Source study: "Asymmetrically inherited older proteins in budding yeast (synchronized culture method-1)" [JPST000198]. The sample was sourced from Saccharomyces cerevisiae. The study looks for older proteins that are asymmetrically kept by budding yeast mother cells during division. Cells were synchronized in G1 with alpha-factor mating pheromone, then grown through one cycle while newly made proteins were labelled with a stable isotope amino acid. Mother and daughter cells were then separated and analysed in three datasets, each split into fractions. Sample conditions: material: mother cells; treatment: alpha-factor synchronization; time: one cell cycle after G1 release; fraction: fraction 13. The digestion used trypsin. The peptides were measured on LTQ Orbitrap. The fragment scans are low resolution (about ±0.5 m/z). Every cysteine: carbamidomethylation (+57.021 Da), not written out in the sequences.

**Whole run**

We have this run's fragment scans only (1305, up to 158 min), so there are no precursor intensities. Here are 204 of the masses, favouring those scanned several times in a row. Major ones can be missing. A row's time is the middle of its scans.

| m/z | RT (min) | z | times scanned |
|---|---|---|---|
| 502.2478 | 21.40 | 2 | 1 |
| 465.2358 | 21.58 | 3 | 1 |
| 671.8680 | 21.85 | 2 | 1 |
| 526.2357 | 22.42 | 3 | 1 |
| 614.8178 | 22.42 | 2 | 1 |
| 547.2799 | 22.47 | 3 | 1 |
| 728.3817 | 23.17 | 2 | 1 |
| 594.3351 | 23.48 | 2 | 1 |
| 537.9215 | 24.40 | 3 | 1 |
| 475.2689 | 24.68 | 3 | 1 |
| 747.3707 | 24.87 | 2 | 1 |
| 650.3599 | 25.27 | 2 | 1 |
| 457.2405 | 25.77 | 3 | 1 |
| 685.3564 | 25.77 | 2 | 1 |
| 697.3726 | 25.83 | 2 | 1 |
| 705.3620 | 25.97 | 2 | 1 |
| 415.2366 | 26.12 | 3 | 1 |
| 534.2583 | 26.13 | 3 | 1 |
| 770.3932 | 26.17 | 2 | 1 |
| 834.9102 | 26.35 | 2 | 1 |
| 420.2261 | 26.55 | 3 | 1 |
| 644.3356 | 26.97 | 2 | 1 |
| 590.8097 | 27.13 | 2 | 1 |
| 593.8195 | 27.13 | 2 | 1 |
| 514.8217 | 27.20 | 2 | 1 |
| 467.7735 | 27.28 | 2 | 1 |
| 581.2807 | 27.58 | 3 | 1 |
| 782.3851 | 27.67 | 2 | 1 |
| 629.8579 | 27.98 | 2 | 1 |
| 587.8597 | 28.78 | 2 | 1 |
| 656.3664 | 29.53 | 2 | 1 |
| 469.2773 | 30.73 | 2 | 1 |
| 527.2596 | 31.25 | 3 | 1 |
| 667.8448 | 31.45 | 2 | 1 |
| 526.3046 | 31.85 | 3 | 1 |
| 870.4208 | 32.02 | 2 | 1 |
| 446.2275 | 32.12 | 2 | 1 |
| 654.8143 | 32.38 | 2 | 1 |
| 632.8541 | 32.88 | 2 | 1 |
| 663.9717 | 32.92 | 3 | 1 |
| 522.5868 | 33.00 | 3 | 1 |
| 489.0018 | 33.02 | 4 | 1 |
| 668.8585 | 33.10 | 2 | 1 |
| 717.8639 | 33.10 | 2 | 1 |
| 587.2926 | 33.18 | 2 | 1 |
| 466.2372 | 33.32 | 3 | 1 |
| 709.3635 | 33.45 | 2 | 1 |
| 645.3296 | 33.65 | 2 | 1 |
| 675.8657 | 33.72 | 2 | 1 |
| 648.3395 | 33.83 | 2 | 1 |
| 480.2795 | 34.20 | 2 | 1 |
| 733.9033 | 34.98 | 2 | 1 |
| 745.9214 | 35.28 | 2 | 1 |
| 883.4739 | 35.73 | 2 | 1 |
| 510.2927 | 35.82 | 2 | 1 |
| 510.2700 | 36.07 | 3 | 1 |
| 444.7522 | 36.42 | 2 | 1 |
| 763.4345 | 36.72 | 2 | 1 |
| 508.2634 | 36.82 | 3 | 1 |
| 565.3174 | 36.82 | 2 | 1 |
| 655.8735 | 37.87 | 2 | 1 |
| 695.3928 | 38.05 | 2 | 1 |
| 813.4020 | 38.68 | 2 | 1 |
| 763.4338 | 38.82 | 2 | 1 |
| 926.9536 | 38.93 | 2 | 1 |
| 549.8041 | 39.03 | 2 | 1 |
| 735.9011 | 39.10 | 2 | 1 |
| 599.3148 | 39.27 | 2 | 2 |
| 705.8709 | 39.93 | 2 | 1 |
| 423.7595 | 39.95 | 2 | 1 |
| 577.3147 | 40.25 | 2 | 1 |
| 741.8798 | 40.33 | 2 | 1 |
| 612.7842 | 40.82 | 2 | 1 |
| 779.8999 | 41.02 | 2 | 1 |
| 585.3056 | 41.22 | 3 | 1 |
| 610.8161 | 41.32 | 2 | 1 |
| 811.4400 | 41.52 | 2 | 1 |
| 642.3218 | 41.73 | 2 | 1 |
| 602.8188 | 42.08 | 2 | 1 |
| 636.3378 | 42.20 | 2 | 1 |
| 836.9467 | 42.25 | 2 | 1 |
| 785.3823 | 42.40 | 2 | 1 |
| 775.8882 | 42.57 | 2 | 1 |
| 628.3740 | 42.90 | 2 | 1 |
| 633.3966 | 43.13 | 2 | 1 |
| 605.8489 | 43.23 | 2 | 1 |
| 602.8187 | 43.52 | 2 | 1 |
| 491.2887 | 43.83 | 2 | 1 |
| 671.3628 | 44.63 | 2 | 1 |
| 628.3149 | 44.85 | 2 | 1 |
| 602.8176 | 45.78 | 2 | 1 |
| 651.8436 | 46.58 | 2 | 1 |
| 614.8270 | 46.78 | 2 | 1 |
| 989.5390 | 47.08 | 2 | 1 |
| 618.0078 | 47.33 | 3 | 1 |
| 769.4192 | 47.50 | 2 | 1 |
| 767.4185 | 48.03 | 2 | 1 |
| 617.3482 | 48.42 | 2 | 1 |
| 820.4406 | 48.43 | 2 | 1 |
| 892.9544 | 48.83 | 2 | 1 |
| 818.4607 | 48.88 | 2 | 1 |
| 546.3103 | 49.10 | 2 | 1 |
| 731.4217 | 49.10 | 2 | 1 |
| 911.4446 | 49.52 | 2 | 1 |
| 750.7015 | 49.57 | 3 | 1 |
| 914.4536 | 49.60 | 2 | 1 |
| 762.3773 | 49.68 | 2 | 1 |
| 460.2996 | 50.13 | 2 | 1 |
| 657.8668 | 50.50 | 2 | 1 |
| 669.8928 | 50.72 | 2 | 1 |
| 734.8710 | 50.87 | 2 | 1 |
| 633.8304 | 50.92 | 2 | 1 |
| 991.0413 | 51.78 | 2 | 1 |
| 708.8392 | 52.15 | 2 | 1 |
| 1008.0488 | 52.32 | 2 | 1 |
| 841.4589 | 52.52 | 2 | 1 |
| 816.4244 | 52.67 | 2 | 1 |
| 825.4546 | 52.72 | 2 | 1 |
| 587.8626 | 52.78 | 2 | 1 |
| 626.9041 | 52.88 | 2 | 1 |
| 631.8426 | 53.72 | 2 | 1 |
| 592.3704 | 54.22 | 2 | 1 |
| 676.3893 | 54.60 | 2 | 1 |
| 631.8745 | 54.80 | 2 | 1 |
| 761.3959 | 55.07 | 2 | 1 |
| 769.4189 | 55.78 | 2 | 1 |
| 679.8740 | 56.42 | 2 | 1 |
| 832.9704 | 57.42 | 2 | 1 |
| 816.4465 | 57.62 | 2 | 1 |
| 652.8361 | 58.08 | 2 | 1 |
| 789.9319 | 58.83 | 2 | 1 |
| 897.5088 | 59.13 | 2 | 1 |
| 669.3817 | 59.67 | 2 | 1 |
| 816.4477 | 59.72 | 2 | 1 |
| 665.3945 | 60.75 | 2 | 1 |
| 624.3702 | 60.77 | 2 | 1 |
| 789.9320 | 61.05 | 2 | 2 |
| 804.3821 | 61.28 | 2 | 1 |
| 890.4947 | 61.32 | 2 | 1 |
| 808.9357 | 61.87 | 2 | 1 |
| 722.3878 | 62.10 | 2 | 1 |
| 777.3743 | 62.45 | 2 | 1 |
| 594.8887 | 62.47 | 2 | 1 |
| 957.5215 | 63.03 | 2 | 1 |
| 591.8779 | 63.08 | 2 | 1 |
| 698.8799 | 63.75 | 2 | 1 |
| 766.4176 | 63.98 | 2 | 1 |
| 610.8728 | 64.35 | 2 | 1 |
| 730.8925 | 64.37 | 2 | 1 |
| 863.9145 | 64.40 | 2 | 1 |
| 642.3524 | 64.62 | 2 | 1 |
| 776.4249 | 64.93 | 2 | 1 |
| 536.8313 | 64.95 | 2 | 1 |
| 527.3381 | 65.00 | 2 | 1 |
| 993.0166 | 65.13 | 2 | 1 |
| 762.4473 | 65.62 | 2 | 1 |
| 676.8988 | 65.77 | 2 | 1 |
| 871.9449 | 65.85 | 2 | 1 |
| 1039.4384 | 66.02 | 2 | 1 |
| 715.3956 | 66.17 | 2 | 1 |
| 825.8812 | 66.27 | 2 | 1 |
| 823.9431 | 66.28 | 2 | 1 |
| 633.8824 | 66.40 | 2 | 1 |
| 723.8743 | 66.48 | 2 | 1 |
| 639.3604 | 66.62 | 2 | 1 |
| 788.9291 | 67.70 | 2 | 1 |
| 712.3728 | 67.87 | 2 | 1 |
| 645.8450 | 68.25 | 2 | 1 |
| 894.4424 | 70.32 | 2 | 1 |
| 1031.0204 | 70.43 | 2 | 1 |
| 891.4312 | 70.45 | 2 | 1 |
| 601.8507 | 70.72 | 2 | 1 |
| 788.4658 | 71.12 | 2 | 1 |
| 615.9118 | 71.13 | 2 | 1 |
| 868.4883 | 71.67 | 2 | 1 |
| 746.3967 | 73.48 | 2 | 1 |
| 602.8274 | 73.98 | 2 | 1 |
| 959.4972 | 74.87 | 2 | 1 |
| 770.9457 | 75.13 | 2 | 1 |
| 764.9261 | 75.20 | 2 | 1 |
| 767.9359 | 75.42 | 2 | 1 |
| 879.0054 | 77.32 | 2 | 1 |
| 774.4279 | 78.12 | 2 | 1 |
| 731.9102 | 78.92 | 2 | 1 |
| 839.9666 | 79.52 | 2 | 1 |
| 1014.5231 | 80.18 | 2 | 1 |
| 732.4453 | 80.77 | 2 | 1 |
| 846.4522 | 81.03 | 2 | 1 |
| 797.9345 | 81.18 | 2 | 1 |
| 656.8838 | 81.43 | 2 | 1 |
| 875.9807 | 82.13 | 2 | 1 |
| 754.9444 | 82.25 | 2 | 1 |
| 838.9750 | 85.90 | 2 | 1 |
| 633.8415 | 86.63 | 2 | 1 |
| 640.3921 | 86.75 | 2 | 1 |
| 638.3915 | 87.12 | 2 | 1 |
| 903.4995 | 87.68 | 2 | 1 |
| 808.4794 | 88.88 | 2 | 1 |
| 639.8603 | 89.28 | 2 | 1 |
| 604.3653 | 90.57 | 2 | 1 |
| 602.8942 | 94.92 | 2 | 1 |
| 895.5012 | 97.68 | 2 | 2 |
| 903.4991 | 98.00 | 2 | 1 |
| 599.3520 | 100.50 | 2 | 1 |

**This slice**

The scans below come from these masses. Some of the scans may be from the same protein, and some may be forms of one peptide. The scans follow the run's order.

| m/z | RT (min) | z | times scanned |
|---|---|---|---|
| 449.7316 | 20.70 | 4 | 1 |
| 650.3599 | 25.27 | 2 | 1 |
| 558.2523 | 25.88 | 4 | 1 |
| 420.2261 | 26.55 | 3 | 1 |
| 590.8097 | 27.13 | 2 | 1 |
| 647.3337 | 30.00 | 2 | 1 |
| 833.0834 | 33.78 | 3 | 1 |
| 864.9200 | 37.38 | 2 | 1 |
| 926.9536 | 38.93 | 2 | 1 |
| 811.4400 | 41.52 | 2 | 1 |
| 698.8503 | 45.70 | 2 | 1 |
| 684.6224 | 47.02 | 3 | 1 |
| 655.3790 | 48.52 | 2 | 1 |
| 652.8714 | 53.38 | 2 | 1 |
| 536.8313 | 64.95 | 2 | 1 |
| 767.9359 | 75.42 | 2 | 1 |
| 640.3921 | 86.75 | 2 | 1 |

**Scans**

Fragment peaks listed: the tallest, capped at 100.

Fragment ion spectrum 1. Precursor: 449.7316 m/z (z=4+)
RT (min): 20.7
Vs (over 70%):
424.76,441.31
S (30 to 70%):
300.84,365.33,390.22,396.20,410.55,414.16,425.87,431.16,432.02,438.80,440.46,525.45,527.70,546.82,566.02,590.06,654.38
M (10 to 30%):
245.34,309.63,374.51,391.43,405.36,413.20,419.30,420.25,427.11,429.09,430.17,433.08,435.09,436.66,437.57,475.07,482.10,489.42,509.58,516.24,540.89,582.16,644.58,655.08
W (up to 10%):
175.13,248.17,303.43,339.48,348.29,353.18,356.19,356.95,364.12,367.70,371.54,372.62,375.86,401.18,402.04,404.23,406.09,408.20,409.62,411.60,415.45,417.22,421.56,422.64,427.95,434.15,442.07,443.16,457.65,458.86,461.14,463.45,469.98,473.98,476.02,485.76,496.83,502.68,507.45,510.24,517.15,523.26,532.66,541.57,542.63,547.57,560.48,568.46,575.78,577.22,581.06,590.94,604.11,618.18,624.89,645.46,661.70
Peak annotations: 175.13 y1 +R, 390.22 y3 +SK, 489.42 y4 +V, 245.34 y4^2, 644.58 y11^2, 527.70 y13^3 +HR, 546.82 y14^3 +G, 566.02 y15^3 +G, 353.18 b4, 525.45 b10^2, 590.06 b11^2 +E, 654.38 b12^2 +E
ID: TGGHRPQISDEEVSKR
Posterior probability: 50%
Runners-up: TGGHRPQLSDEEVSKR, 50%
These differ only by I and L, which have the same mass.
Protein: Uncharacterized protein YLR361C-A (YLR361C-A, Q3E795)

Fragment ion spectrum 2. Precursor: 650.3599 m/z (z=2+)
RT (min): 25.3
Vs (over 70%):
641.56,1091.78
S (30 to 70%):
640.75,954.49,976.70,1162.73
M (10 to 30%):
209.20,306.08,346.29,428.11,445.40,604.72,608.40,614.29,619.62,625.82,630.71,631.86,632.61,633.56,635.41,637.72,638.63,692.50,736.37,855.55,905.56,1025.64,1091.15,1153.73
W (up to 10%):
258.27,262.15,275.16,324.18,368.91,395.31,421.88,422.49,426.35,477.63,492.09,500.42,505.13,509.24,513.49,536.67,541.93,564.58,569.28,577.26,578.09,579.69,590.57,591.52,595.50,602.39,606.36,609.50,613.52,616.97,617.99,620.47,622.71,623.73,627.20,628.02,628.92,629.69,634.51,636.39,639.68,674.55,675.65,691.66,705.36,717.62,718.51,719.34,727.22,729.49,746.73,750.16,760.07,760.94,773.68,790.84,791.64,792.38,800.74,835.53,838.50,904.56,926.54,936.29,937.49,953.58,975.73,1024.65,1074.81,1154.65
Peak annotations: 564.58 y5, 692.50 y6 +Q, 791.64 y7 +V, 905.56 y8 +N, 976.70 y9 +A, 1091.78 y10 +D, 1162.73 y11 +A, 209.20 b2 +HA, 324.18 b3 +D, 395.31 b4 +A, 509.24 b5 +N, 608.40 b6 +V, 736.37 b7 +Q, 674.55 y6-H2O, 306.08 b3-H2O, 719.34 b7-NH3, 641.56 precursor-H2O^2, 609.50 b6 M+1
ID: HADANVQLVAQK[+6.0201]
Posterior probability: 99%
Runners-up: n/a
Protein: Protein SYG1 (SYG1, P40528)

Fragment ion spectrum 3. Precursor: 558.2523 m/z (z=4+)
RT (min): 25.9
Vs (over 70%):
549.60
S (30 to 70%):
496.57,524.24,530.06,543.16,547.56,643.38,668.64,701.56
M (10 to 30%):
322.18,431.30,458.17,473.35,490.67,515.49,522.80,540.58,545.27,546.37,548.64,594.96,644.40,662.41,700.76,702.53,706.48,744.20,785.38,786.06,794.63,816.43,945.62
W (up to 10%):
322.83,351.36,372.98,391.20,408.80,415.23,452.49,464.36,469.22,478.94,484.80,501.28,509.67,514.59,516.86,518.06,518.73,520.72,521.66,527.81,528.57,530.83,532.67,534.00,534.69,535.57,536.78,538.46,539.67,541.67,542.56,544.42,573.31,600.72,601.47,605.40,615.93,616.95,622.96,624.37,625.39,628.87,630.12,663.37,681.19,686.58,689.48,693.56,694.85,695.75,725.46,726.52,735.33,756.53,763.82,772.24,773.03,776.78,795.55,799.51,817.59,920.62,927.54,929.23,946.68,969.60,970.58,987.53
Peak annotations: 431.30 y4, 643.38 y6 +PD, 322.18 y6^2, 668.64 y16^3, 706.48 y17^3 +N, 458.17 b10^3, 496.57 b11^3 +D, 794.63 b12^2 +T, 530.06 b12^3, 600.72 b14^3 +PD, 785.38 b12-H2O^2, 744.20 b11^2 or y7, 644.40 y6 M+1
ID: INHWMYHHHDDTPDGINK
Posterior probability: 99%
Runners-up: n/a
Protein: 3',5'-cyclic-nucleotide phosphodiesterase 2 (PDE2, P06776)

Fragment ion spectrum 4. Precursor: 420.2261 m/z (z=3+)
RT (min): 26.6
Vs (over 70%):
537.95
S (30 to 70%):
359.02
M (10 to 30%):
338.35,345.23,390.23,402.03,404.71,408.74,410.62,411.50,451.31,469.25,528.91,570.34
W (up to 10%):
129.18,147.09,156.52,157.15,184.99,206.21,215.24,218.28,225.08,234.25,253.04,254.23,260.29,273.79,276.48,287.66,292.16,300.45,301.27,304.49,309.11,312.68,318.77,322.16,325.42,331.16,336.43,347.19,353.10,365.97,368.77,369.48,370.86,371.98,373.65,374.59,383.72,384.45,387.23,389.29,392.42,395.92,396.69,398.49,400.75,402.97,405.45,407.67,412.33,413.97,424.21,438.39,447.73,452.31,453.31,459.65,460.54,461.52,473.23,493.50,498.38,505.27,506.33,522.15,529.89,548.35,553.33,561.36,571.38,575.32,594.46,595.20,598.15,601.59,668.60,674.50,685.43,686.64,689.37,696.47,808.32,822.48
Peak annotations: 570.34 y4, 685.43 y5 +D, 822.48 y6 +H, 469.25 y7^2 +D, 537.95 y8^2 +H, 359.02 y8^3, 594.46 y9^2 +I, 322.16 b3 +AIH, 287.66 b5^2 +DH, 345.23 b6^2 +D, 402.03 b7^2 +L, 528.91 y8-H2O^2, 157.15 a2, 571.38 y4 M+1
ID: AIHDHDLIYR[+6.0201]
Posterior probability: 99%
Runners-up: n/a
Protein: Casein kinase I homolog 3 (YCK3, P39962)

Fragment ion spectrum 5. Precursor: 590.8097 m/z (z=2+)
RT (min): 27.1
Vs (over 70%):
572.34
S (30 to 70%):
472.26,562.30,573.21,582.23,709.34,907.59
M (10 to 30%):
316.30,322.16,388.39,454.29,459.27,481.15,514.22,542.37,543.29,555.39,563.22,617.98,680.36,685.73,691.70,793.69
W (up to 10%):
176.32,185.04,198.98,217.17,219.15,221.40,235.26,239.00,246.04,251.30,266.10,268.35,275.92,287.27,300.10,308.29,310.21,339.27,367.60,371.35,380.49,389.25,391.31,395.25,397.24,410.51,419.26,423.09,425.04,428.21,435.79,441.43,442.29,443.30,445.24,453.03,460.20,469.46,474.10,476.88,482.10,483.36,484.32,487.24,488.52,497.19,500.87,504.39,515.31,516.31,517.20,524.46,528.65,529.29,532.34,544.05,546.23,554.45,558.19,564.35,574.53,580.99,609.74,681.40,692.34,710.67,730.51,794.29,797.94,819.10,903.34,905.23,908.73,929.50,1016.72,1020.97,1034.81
Peak annotations: 472.26 y4, 680.36 y6 +AH, 793.69 y7 +I, 907.59 y8 +N, 572.34 b5, 709.34 b6 +H, 483.36 b4-H2O, 554.45 b5-H2O, 555.39 b5-NH3, 692.34 b6-NH3, 1016.72 b9-H2O, 388.39 b3 or y7-H2O^2, 454.29 y4-H2O or y8^2, 582.23 precursor-H2O^2, 681.40 y6 M+1, 908.73 y8 M+1
ID: CLNIAHPVEK
Posterior probability: 99%
Runners-up: n/a
Protein: Uncharacterized protein YOL098C (YOL098C, Q12496)

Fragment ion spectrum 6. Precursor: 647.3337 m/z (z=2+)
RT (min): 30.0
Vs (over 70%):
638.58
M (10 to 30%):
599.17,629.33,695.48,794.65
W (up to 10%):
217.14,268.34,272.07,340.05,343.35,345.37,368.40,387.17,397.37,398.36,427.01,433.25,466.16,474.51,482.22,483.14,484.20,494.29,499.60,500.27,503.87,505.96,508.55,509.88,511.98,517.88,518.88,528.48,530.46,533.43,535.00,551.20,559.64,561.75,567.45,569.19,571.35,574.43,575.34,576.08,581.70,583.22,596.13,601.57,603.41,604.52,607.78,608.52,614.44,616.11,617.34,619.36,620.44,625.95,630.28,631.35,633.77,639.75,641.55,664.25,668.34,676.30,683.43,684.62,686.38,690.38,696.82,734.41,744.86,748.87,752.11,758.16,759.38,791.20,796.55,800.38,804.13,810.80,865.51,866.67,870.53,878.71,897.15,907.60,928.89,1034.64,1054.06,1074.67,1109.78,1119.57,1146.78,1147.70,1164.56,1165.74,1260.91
Peak annotations: 494.29 y4, 695.48 y6 +SN, 794.65 y7 +V, 907.60 y8 +L, 567.45 y10^2 +PE, 387.17 b3 +CPE, 500.27 b4 +L, 599.17 b5 +V, 800.38 b7 +SN, 1034.64 b9 +PH, 1147.70 b10 +L, 574.43 b10^2, 482.22 b4-H2O, 668.34 b6-H2O, 638.58 precursor-H2O^2
ID: CPELVSNPHLK
Posterior probability: 99%
Runners-up: n/a
Protein: E4 ubiquitin-protein ligase UFD2 (UFD2, P54860)

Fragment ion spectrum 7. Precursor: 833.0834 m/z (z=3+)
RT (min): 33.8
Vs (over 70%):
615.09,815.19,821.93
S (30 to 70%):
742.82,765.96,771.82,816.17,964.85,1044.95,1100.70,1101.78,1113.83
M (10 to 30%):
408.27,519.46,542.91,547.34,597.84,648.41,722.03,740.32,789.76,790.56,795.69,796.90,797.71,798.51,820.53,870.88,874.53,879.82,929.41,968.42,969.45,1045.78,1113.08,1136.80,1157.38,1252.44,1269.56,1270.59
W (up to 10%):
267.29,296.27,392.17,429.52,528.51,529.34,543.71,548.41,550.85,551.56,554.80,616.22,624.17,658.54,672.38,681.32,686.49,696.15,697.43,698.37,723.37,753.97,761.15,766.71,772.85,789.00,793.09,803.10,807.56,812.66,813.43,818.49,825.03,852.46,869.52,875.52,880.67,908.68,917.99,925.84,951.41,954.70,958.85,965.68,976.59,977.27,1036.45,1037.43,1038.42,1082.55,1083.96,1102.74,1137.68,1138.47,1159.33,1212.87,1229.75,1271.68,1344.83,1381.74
Peak annotations: 547.34 y5, 648.41 y6 +T, 875.52 y8 +NI, 1100.70 y10 +PQ, 550.85 y10^2, 615.09 y11^2 +K, 672.38 y12^2 +D, 722.03 y13^2 +V, 815.19 y15^2 +VS, 879.82 y16^2 +E, 929.41 y17^2 +V, 964.85 y18^2 +A, 1044.95 y19^2 +C, 1113.08 y20^2 +H, 742.82 y20^3, 771.82 y21^3 +S, 740.32 b7, 968.42 b9 +EV, 528.51 b10^2 +S, 1269.56 b12 +VD, 1082.55 y10-H2O, 392.17 b4-H2O, 624.17 b6-NH3, 723.37 b7-NH3, 951.41 b9-NH3, 1038.42 b10-NH3, 803.10 b15-H2O^2, 969.45 b9 M+1, 1101.78 y10 M+1, 1270.59 b12 M+1
ID: NASHCAVEVSVDKPQNITPTTTK
Posterior probability: 99%
Runners-up: n/a
Protein: DNA polymerase alpha catalytic subunit A (POL1, P13382)

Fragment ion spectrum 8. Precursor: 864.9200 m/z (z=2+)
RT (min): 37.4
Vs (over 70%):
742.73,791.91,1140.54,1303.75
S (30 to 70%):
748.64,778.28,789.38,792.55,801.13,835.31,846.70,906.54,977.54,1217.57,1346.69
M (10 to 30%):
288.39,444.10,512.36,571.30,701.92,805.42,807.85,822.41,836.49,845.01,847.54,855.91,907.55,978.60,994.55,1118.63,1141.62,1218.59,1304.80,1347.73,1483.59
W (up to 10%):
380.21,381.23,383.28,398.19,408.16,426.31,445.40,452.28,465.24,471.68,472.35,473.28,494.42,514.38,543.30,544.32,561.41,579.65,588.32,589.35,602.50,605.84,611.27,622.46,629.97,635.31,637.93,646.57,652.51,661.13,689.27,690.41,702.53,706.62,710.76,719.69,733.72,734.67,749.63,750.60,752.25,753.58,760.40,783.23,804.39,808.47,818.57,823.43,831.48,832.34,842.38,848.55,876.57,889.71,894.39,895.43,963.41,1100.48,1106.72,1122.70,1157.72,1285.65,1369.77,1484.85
Peak annotations: 383.28 y3 +HVK, 512.36 y4 +E, 611.27 y5 +V, 748.64 y6 +H, 835.31 y7 +S, 906.54 y8 +A, 977.54 y9 +A, 1140.54 y10 +Y, 1303.75 y11 +Y, 652.51 y11^2, 701.92 y12^2 +V, 807.85 y14^2 +PD, 426.31 b5, 752.25 b7 +YY, 894.39 b9 +AA, 1118.63 b11 +SH, 1217.57 b12 +V, 1346.69 b13 +E, 1483.59 b14 +H, 742.73 b14^2, 791.91 b15^2 +V, 494.42 y4-H2O, 818.57 y7-NH3, 1122.70 y10-H2O, 1285.65 y11-H2O, 408.16 b5-H2O, 571.30 b6-H2O, 805.42 b8-H2O, 876.57 b9-H2O, 963.41 b10-H2O, 1100.48 b11-H2O, 398.19 a5, 561.41 a6, 855.91 precursor-H2O^2, 749.63 y6 M+1, 836.49 y7 M+1, 907.55 y8 M+1, 978.60 y9 M+1, 1141.62 y10 M+1, 1218.59 b12 M+1, 1304.80 y11 M+1, 1347.73 b13 M+1
ID: GGPDVYYAASHVEHVK
Posterior probability: 99%
Runners-up: n/a
Protein: ADP-ribosylation factor guanine nucleotide-exchange factor SEC7 (SEC7, P11075)

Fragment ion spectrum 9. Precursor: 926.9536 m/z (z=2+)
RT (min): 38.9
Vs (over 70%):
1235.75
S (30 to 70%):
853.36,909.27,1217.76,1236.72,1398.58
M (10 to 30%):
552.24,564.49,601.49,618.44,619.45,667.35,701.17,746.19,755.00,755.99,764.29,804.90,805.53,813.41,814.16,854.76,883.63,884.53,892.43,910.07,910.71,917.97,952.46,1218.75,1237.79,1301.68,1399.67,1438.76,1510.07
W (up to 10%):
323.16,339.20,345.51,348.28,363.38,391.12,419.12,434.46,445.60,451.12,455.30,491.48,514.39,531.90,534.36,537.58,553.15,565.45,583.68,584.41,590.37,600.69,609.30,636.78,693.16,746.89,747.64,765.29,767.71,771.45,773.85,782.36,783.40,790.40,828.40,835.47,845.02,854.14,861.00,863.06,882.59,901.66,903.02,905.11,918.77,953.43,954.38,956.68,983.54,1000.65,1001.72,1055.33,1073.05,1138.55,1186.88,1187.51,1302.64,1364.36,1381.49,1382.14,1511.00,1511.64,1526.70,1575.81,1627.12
Peak annotations: 552.24 y4, 667.35 y5 +D, 782.36 y6 +D, 853.36 y7 +A, 952.46 y8 +V, 1138.55 y10 +SV, 1235.75 y11 +P, 1398.58 y12 +Y, 1526.70 y13 +Q, 813.41 y14^2 +V, 455.30 b4, 1000.65 b9, 1301.68 b12 +ADD, 1438.76 b13 +H, 1575.81 b14 +H, 534.36 y4-H2O, 835.47 y7-H2O, 755.00 y13-H2O^2, 983.54 b9-NH3, 590.37 a5, 618.44 b5 or y11^2, 764.29 y6-H2O or y13^2, 917.97 precursor-H2O^2, 553.15 y4 M+1, 953.43 y8 M+1, 1236.72 y11 M+1, 1302.64 b12 M+1, 1399.67 y12 M+1
ID: NIVQYPSVVADDHHMK
Posterior probability: 99%
Runners-up: n/a
Protein: Serine/threonine-protein kinase RCK2 (RCK2, P38623)

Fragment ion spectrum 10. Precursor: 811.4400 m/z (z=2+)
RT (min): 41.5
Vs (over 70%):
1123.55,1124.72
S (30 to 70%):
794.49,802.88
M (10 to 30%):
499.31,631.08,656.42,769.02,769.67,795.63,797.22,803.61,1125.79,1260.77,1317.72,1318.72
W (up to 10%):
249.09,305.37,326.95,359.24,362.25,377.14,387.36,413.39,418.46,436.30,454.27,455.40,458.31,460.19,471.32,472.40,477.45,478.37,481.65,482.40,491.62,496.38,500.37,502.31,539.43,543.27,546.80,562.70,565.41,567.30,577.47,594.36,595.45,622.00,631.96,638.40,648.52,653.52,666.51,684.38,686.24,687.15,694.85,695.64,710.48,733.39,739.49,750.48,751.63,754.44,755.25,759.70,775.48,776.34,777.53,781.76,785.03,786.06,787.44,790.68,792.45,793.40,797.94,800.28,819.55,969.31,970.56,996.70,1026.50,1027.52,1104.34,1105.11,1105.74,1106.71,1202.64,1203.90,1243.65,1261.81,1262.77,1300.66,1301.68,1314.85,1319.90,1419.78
Peak annotations: nothing assigned
ID: none found

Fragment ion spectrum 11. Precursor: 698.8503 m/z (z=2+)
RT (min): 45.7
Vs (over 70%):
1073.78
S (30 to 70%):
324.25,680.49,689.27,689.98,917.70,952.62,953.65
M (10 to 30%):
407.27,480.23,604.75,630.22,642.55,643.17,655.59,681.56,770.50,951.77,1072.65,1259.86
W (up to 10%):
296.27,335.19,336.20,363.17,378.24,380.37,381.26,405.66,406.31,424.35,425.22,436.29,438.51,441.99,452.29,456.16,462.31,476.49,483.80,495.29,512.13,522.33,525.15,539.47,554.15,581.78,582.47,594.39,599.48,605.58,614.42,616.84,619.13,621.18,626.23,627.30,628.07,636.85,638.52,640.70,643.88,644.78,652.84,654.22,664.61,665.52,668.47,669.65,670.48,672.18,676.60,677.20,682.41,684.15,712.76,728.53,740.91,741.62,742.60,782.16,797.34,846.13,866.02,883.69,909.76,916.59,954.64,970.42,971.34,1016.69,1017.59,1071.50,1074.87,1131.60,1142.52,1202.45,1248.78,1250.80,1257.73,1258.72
Peak annotations: 380.37 y3 +NLK[+6.0201], 495.29 y4 +D, 582.47 y5 +S, 770.50 y7 +TS, 917.70 y8 +F, 1016.69 y9 +V, 1073.78 y10 +G, 1259.86 y11 +W, 324.25 b2 +HW, 480.23 b4 +GV, 728.53 b6 +FT, 1017.59 b9 +SSD, 1131.60 b10 +N, 462.31 b4-H2O, 296.27 a2, 599.48 a5, 689.98 precursor-H2O^2, 1074.87 y10 M+1
ID: HWGVFTSSDNLK[+6.0201]
Posterior probability: 99%
Runners-up: n/a
Protein: Glucan 1,3-beta-glucosidase (BGL2, P15703)

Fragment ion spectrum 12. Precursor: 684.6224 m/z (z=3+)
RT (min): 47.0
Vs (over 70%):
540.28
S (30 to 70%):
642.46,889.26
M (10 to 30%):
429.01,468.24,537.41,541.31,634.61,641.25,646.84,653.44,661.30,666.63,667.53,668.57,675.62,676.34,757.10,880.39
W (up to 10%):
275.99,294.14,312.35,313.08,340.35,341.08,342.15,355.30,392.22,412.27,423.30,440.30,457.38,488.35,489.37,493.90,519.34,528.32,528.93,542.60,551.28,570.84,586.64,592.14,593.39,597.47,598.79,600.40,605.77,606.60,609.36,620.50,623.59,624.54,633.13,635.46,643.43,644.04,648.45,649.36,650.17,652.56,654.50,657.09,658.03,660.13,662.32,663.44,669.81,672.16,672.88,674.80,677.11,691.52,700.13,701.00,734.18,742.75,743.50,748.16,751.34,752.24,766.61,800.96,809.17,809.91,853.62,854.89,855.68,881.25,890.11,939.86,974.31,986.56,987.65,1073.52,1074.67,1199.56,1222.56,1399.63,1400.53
Peak annotations: 312.35 y2 +HR, 540.28 y4 +PM, 653.44 y5 +I, 766.61 y6 +I, 853.62 y7 +S, 1073.52 y9 +GY, 537.41 y9^2, 889.26 y14^2, 551.28 b4, 1199.56 b9, 1399.63 b11 +SI, 700.13 b11^2, 757.10 b12^2 +I, 528.32 y9-H2O^2, 661.30 y11-H2O^2 or y11-NH3^2, 880.39 y14-H2O^2 or y14-NH3^2, 541.31 y4 M+1, 654.50 y5 M+1, 1074.67 y9 M+1, 1400.53 b11 M+1
ID: DCCDYQHGYSIIPMHR
Posterior probability: 99%
Runners-up: n/a
Protein: Protein NRD1 (NRD1, P53617)

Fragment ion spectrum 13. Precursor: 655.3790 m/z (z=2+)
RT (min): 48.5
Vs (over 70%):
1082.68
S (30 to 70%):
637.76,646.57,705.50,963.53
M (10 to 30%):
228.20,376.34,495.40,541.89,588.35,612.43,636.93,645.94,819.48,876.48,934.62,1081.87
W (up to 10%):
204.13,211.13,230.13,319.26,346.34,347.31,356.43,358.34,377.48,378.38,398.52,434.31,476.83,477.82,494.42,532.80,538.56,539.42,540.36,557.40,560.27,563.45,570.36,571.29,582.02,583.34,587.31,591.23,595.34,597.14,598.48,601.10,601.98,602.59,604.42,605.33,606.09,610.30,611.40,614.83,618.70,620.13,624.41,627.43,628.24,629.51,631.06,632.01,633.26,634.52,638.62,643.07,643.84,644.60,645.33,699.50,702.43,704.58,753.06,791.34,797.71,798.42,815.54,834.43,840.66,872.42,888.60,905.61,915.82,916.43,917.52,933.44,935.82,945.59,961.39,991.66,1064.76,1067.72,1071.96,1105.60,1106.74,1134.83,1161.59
Peak annotations: nothing assigned
ID: unassigned

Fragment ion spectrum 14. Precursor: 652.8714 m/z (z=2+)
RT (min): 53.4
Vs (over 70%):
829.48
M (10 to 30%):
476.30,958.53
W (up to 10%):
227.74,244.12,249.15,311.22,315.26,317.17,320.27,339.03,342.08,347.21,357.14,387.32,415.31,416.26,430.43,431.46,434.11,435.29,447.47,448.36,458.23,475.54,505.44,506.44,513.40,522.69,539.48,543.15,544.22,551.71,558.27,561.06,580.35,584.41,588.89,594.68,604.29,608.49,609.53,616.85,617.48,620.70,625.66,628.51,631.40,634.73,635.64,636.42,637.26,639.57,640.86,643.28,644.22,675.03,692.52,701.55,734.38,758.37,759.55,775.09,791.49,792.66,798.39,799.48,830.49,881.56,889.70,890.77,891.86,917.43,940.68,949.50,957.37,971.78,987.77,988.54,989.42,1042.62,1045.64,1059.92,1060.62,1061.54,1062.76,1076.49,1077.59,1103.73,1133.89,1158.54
Peak annotations: 347.21 y3 +SLK, 829.48 y8, 415.31 y8^2, 476.30 b4, 958.53 b9, 1158.54 b11 +SL, 458.23 b4-H2O, 558.27 b5-NH3, 448.36 a4, 830.49 y8 M+1
ID: TSMRVKPSASLK
Posterior probability: 75%
Runners-up: anything else, 25%
Protein: Nucleoporin POM152 (POM152, P39685), if the peptide is right

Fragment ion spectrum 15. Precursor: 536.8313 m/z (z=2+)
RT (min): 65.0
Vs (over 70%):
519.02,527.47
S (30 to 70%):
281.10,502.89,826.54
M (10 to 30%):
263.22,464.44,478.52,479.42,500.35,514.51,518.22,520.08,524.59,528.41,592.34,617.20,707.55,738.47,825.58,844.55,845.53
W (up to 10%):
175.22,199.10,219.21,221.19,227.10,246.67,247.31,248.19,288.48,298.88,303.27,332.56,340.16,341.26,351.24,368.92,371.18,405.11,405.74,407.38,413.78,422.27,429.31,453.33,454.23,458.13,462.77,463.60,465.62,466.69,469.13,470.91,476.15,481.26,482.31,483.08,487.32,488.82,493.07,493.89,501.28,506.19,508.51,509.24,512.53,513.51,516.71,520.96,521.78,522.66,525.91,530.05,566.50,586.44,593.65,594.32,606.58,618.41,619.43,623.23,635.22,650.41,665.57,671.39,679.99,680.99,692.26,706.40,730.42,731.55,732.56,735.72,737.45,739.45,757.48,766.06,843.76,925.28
Peak annotations: nothing assigned
ID: unknown

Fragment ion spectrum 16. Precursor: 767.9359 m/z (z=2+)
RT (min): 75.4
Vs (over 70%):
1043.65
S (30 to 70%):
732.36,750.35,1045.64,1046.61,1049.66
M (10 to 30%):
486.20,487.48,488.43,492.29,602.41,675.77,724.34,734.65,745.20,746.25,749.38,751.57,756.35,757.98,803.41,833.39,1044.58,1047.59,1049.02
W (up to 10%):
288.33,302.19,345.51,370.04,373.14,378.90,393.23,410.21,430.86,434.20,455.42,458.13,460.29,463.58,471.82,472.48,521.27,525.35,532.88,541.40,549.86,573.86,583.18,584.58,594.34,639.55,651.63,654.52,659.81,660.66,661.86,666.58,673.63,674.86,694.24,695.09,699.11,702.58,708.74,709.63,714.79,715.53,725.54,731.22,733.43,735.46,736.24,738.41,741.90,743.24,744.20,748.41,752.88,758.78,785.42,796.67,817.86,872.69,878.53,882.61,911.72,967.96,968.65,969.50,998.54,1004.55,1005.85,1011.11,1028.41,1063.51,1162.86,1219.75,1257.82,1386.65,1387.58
Peak annotations: 738.41 y6, 1049.66 y9 +PLT, 1219.75 y11 +GL, 675.77 y12^2 +M, 732.36 y13^2 +I, 373.14 b4, 486.20 b5 +L, 583.18 b6 +P, 460.29 y4-H2O
ID: AIMGLPLTPYPVEK[+6.0201]
Posterior probability: 35%
Runners-up: anything else, 65%
Protein: Multifunctional protein URA2 (URA2, P07259), if the peptide is right

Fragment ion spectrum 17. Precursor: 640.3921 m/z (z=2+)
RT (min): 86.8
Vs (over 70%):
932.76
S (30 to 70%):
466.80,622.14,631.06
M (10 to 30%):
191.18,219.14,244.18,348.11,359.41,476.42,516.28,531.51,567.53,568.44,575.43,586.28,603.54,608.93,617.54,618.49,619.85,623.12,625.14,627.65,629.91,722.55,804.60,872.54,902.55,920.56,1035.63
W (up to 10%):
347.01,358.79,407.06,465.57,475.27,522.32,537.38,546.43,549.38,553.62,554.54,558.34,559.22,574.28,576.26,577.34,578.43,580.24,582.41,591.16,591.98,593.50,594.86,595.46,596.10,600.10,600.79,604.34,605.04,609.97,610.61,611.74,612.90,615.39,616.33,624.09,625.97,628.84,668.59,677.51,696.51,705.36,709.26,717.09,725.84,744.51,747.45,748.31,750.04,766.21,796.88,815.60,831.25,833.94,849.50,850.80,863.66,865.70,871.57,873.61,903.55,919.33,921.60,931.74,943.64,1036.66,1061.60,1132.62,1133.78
Peak annotations: 476.42 y4, 575.43 y5 +V, 722.55 y6 +F, 932.76 y8 +PI, 466.80 y8^2, 1061.60 y9 +E, 531.51 y9^2, 219.14 b2 +AF, 348.11 b3 +E, 558.34 b5 +PI, 705.36 b6 +F, 804.60 b7 +V, 191.18 a2, 631.06 precursor-H2O^2, 559.22 b5 M+1, 576.26 y5 M+1
ID: AFEPIFVPLIK[+6.0201]
Posterior probability: 98%
Runners-up: n/a
Protein: Uroporphyrinogen-III synthase (HEM4, P06174)

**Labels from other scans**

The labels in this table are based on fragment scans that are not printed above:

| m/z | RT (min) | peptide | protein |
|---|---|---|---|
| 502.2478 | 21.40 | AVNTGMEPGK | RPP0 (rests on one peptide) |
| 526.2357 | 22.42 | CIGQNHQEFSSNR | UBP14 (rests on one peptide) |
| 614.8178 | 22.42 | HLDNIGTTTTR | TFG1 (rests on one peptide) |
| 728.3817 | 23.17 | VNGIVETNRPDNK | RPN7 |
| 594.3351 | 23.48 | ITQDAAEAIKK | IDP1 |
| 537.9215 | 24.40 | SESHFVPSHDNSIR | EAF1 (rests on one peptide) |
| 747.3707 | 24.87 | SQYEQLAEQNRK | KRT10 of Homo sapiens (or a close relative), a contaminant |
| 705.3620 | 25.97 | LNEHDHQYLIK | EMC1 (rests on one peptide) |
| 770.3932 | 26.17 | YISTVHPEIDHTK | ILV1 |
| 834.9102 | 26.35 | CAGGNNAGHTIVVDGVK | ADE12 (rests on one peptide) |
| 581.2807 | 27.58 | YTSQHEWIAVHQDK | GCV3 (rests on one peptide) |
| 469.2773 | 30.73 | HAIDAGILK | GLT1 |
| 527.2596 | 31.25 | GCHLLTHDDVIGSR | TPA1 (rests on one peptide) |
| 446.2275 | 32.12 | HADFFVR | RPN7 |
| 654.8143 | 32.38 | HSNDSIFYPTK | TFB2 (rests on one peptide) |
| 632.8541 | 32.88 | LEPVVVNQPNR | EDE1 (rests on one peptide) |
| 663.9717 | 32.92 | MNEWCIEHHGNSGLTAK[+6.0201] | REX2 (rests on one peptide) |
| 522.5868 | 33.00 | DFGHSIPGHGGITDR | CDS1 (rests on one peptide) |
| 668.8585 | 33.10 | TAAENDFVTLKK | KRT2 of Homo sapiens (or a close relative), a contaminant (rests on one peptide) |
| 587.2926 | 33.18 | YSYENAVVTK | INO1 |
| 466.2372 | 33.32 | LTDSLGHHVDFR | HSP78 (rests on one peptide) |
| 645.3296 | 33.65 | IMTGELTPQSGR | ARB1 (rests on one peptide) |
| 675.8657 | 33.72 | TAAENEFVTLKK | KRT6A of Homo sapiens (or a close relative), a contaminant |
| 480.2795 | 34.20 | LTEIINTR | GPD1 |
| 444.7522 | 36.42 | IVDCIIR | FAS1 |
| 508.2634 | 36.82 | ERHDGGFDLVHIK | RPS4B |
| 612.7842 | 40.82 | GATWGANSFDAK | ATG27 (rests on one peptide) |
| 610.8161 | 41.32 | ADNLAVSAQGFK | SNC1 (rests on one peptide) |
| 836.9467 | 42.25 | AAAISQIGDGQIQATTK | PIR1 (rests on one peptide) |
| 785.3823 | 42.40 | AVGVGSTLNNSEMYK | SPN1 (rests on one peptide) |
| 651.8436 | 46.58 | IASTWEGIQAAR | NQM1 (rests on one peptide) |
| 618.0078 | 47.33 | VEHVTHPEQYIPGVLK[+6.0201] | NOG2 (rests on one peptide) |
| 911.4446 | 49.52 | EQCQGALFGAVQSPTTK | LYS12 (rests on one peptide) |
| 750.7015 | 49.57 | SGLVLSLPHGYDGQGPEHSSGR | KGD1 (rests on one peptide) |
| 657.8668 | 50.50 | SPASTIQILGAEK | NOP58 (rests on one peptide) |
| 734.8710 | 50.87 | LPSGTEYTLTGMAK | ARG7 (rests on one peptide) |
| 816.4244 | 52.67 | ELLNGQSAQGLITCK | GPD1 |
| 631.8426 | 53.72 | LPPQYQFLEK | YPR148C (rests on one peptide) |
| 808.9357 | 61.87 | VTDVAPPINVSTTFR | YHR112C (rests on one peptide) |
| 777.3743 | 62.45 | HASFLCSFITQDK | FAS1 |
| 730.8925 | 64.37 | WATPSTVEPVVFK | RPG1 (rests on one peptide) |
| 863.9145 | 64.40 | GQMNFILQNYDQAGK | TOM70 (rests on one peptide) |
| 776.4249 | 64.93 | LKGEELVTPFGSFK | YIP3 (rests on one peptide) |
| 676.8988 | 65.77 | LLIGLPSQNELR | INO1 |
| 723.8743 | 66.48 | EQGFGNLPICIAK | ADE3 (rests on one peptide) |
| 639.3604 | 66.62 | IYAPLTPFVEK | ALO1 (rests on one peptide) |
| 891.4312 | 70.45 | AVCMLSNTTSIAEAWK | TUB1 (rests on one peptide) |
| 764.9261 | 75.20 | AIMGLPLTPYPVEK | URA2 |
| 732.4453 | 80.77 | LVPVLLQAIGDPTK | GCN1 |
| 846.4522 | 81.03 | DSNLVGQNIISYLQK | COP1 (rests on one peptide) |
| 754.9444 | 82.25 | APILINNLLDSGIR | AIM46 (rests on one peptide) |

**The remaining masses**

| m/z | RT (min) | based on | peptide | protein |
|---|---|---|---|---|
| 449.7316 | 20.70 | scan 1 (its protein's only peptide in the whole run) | TGGHRPQISDEEVSKR (I or L uncertain) | YLR361C-A (rests on one peptide) |
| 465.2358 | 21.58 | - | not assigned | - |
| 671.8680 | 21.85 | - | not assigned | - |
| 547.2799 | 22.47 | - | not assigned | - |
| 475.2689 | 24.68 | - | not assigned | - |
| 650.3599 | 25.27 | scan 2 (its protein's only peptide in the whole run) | HADANVQLVAQK[+6.0201] | SYG1 (rests on one peptide) |
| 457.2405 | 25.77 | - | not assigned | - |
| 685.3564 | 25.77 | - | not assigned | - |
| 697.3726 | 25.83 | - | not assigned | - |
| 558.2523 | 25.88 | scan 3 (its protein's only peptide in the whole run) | INHWMYHHHDDTPDGINK | PDE2 (rests on one peptide) |
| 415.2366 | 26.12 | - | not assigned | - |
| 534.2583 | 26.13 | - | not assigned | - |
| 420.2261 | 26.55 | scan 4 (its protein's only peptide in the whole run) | AIHDHDLIYR[+6.0201] | YCK3 (rests on one peptide) |
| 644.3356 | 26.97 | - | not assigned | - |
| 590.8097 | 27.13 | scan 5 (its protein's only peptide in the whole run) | CLNIAHPVEK | YOL098C (rests on one peptide) |
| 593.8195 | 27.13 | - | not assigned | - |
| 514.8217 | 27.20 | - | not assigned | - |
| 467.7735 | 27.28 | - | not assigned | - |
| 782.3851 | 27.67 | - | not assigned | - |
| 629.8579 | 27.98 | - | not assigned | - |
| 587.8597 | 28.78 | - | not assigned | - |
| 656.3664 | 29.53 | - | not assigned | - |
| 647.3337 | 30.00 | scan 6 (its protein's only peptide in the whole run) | CPELVSNPHLK | UFD2 (rests on one peptide) |
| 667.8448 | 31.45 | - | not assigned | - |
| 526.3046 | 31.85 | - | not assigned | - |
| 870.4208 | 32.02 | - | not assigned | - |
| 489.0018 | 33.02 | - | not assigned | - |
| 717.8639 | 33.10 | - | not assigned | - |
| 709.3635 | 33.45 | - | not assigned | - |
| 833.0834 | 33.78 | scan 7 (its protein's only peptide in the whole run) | NASHCAVEVSVDKPQNITPTTTK | POL1 (rests on one peptide) |
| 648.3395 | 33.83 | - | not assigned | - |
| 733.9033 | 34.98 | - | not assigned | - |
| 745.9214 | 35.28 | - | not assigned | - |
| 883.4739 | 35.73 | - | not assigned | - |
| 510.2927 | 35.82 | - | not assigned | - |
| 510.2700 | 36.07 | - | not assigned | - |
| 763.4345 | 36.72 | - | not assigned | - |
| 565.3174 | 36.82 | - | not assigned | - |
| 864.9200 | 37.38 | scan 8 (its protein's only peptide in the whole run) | GGPDVYYAASHVEHVK | SEC7 (rests on one peptide) |
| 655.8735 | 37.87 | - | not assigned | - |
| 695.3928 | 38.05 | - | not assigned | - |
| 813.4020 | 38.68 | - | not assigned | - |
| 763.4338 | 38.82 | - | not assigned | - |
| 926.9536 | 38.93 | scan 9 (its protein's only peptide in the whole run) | NIVQYPSVVADDHHMK | RCK2 (rests on one peptide) |
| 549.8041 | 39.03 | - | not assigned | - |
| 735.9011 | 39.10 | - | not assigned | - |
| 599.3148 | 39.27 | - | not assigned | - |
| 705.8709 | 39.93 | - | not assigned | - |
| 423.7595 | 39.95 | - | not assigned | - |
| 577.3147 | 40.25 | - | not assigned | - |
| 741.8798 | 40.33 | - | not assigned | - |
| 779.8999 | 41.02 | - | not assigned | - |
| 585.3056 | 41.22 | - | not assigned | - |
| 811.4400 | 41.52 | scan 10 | not assigned | - |
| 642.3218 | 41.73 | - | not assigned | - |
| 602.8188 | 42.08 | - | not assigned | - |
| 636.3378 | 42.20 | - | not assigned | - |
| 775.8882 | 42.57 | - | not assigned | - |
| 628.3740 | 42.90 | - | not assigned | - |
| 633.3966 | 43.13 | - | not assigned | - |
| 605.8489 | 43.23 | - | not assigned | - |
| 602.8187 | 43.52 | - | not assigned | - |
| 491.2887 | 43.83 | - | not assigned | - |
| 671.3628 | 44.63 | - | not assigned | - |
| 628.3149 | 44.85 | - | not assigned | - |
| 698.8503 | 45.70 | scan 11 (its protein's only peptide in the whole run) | HWGVFTSSDNLK[+6.0201] | BGL2 (rests on one peptide) |
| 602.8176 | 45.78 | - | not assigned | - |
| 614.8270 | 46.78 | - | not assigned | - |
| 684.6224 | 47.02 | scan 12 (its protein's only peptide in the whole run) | DCCDYQHGYSIIPMHR | NRD1 (rests on one peptide) |
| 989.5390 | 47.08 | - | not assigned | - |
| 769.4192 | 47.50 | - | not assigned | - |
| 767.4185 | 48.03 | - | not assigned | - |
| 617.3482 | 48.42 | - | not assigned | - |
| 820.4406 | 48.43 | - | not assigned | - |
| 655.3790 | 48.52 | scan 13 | not assigned | - |
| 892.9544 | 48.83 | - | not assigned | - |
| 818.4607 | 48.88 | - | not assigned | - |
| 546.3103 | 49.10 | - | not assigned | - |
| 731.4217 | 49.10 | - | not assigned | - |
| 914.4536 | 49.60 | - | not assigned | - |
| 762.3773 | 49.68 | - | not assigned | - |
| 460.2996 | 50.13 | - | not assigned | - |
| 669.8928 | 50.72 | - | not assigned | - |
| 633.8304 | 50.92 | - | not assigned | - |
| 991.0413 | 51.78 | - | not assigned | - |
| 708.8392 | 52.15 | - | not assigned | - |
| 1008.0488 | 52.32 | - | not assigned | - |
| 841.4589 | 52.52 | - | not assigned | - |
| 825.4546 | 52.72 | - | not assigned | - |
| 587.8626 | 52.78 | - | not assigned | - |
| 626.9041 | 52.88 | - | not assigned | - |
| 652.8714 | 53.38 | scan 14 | TSMRVKPSASLK (uncertain) | POM152, if the peptide is right |
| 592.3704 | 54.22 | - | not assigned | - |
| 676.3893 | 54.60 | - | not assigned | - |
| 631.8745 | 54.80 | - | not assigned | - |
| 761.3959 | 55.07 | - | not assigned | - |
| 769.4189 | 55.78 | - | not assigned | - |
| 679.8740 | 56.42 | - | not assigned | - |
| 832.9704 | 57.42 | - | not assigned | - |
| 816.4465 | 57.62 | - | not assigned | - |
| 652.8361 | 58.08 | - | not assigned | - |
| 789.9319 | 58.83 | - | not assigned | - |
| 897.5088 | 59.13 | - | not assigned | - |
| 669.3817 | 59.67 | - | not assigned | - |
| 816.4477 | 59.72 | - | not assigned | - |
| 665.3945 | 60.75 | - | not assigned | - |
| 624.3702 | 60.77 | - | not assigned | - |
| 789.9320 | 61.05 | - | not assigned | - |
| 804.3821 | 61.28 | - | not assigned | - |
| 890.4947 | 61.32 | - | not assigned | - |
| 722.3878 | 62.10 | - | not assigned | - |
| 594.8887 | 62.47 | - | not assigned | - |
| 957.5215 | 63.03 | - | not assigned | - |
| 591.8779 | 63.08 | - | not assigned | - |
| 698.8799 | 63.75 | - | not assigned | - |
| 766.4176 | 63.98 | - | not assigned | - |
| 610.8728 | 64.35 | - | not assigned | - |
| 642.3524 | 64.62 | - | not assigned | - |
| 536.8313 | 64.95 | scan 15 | not assigned | - |
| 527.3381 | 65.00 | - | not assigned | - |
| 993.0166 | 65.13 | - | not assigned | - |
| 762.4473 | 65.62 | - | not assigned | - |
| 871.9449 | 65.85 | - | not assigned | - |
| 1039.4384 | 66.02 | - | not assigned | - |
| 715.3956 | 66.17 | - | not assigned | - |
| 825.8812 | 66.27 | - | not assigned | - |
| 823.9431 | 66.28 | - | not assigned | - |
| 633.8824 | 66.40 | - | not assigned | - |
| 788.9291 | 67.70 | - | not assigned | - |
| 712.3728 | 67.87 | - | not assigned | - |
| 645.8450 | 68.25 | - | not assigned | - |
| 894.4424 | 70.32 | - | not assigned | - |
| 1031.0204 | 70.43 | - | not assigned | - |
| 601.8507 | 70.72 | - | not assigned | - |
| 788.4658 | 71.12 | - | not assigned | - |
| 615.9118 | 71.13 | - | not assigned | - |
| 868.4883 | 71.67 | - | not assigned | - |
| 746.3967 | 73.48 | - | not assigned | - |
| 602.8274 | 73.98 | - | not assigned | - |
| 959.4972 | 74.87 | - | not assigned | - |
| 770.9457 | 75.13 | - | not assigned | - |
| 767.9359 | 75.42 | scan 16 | AIMGLPLTPYPVEK[+6.0201] (only a guess) | URA2, if the peptide is right |
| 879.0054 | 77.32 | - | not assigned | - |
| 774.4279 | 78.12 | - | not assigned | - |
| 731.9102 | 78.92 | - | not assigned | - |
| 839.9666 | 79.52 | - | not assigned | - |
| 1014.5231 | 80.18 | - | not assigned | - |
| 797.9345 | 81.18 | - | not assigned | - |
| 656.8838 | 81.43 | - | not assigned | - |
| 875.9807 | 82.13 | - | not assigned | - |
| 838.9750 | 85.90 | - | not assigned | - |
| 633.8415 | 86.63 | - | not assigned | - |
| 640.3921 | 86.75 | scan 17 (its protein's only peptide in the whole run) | AFEPIFVPLIK[+6.0201] | HEM4 (rests on one peptide) |
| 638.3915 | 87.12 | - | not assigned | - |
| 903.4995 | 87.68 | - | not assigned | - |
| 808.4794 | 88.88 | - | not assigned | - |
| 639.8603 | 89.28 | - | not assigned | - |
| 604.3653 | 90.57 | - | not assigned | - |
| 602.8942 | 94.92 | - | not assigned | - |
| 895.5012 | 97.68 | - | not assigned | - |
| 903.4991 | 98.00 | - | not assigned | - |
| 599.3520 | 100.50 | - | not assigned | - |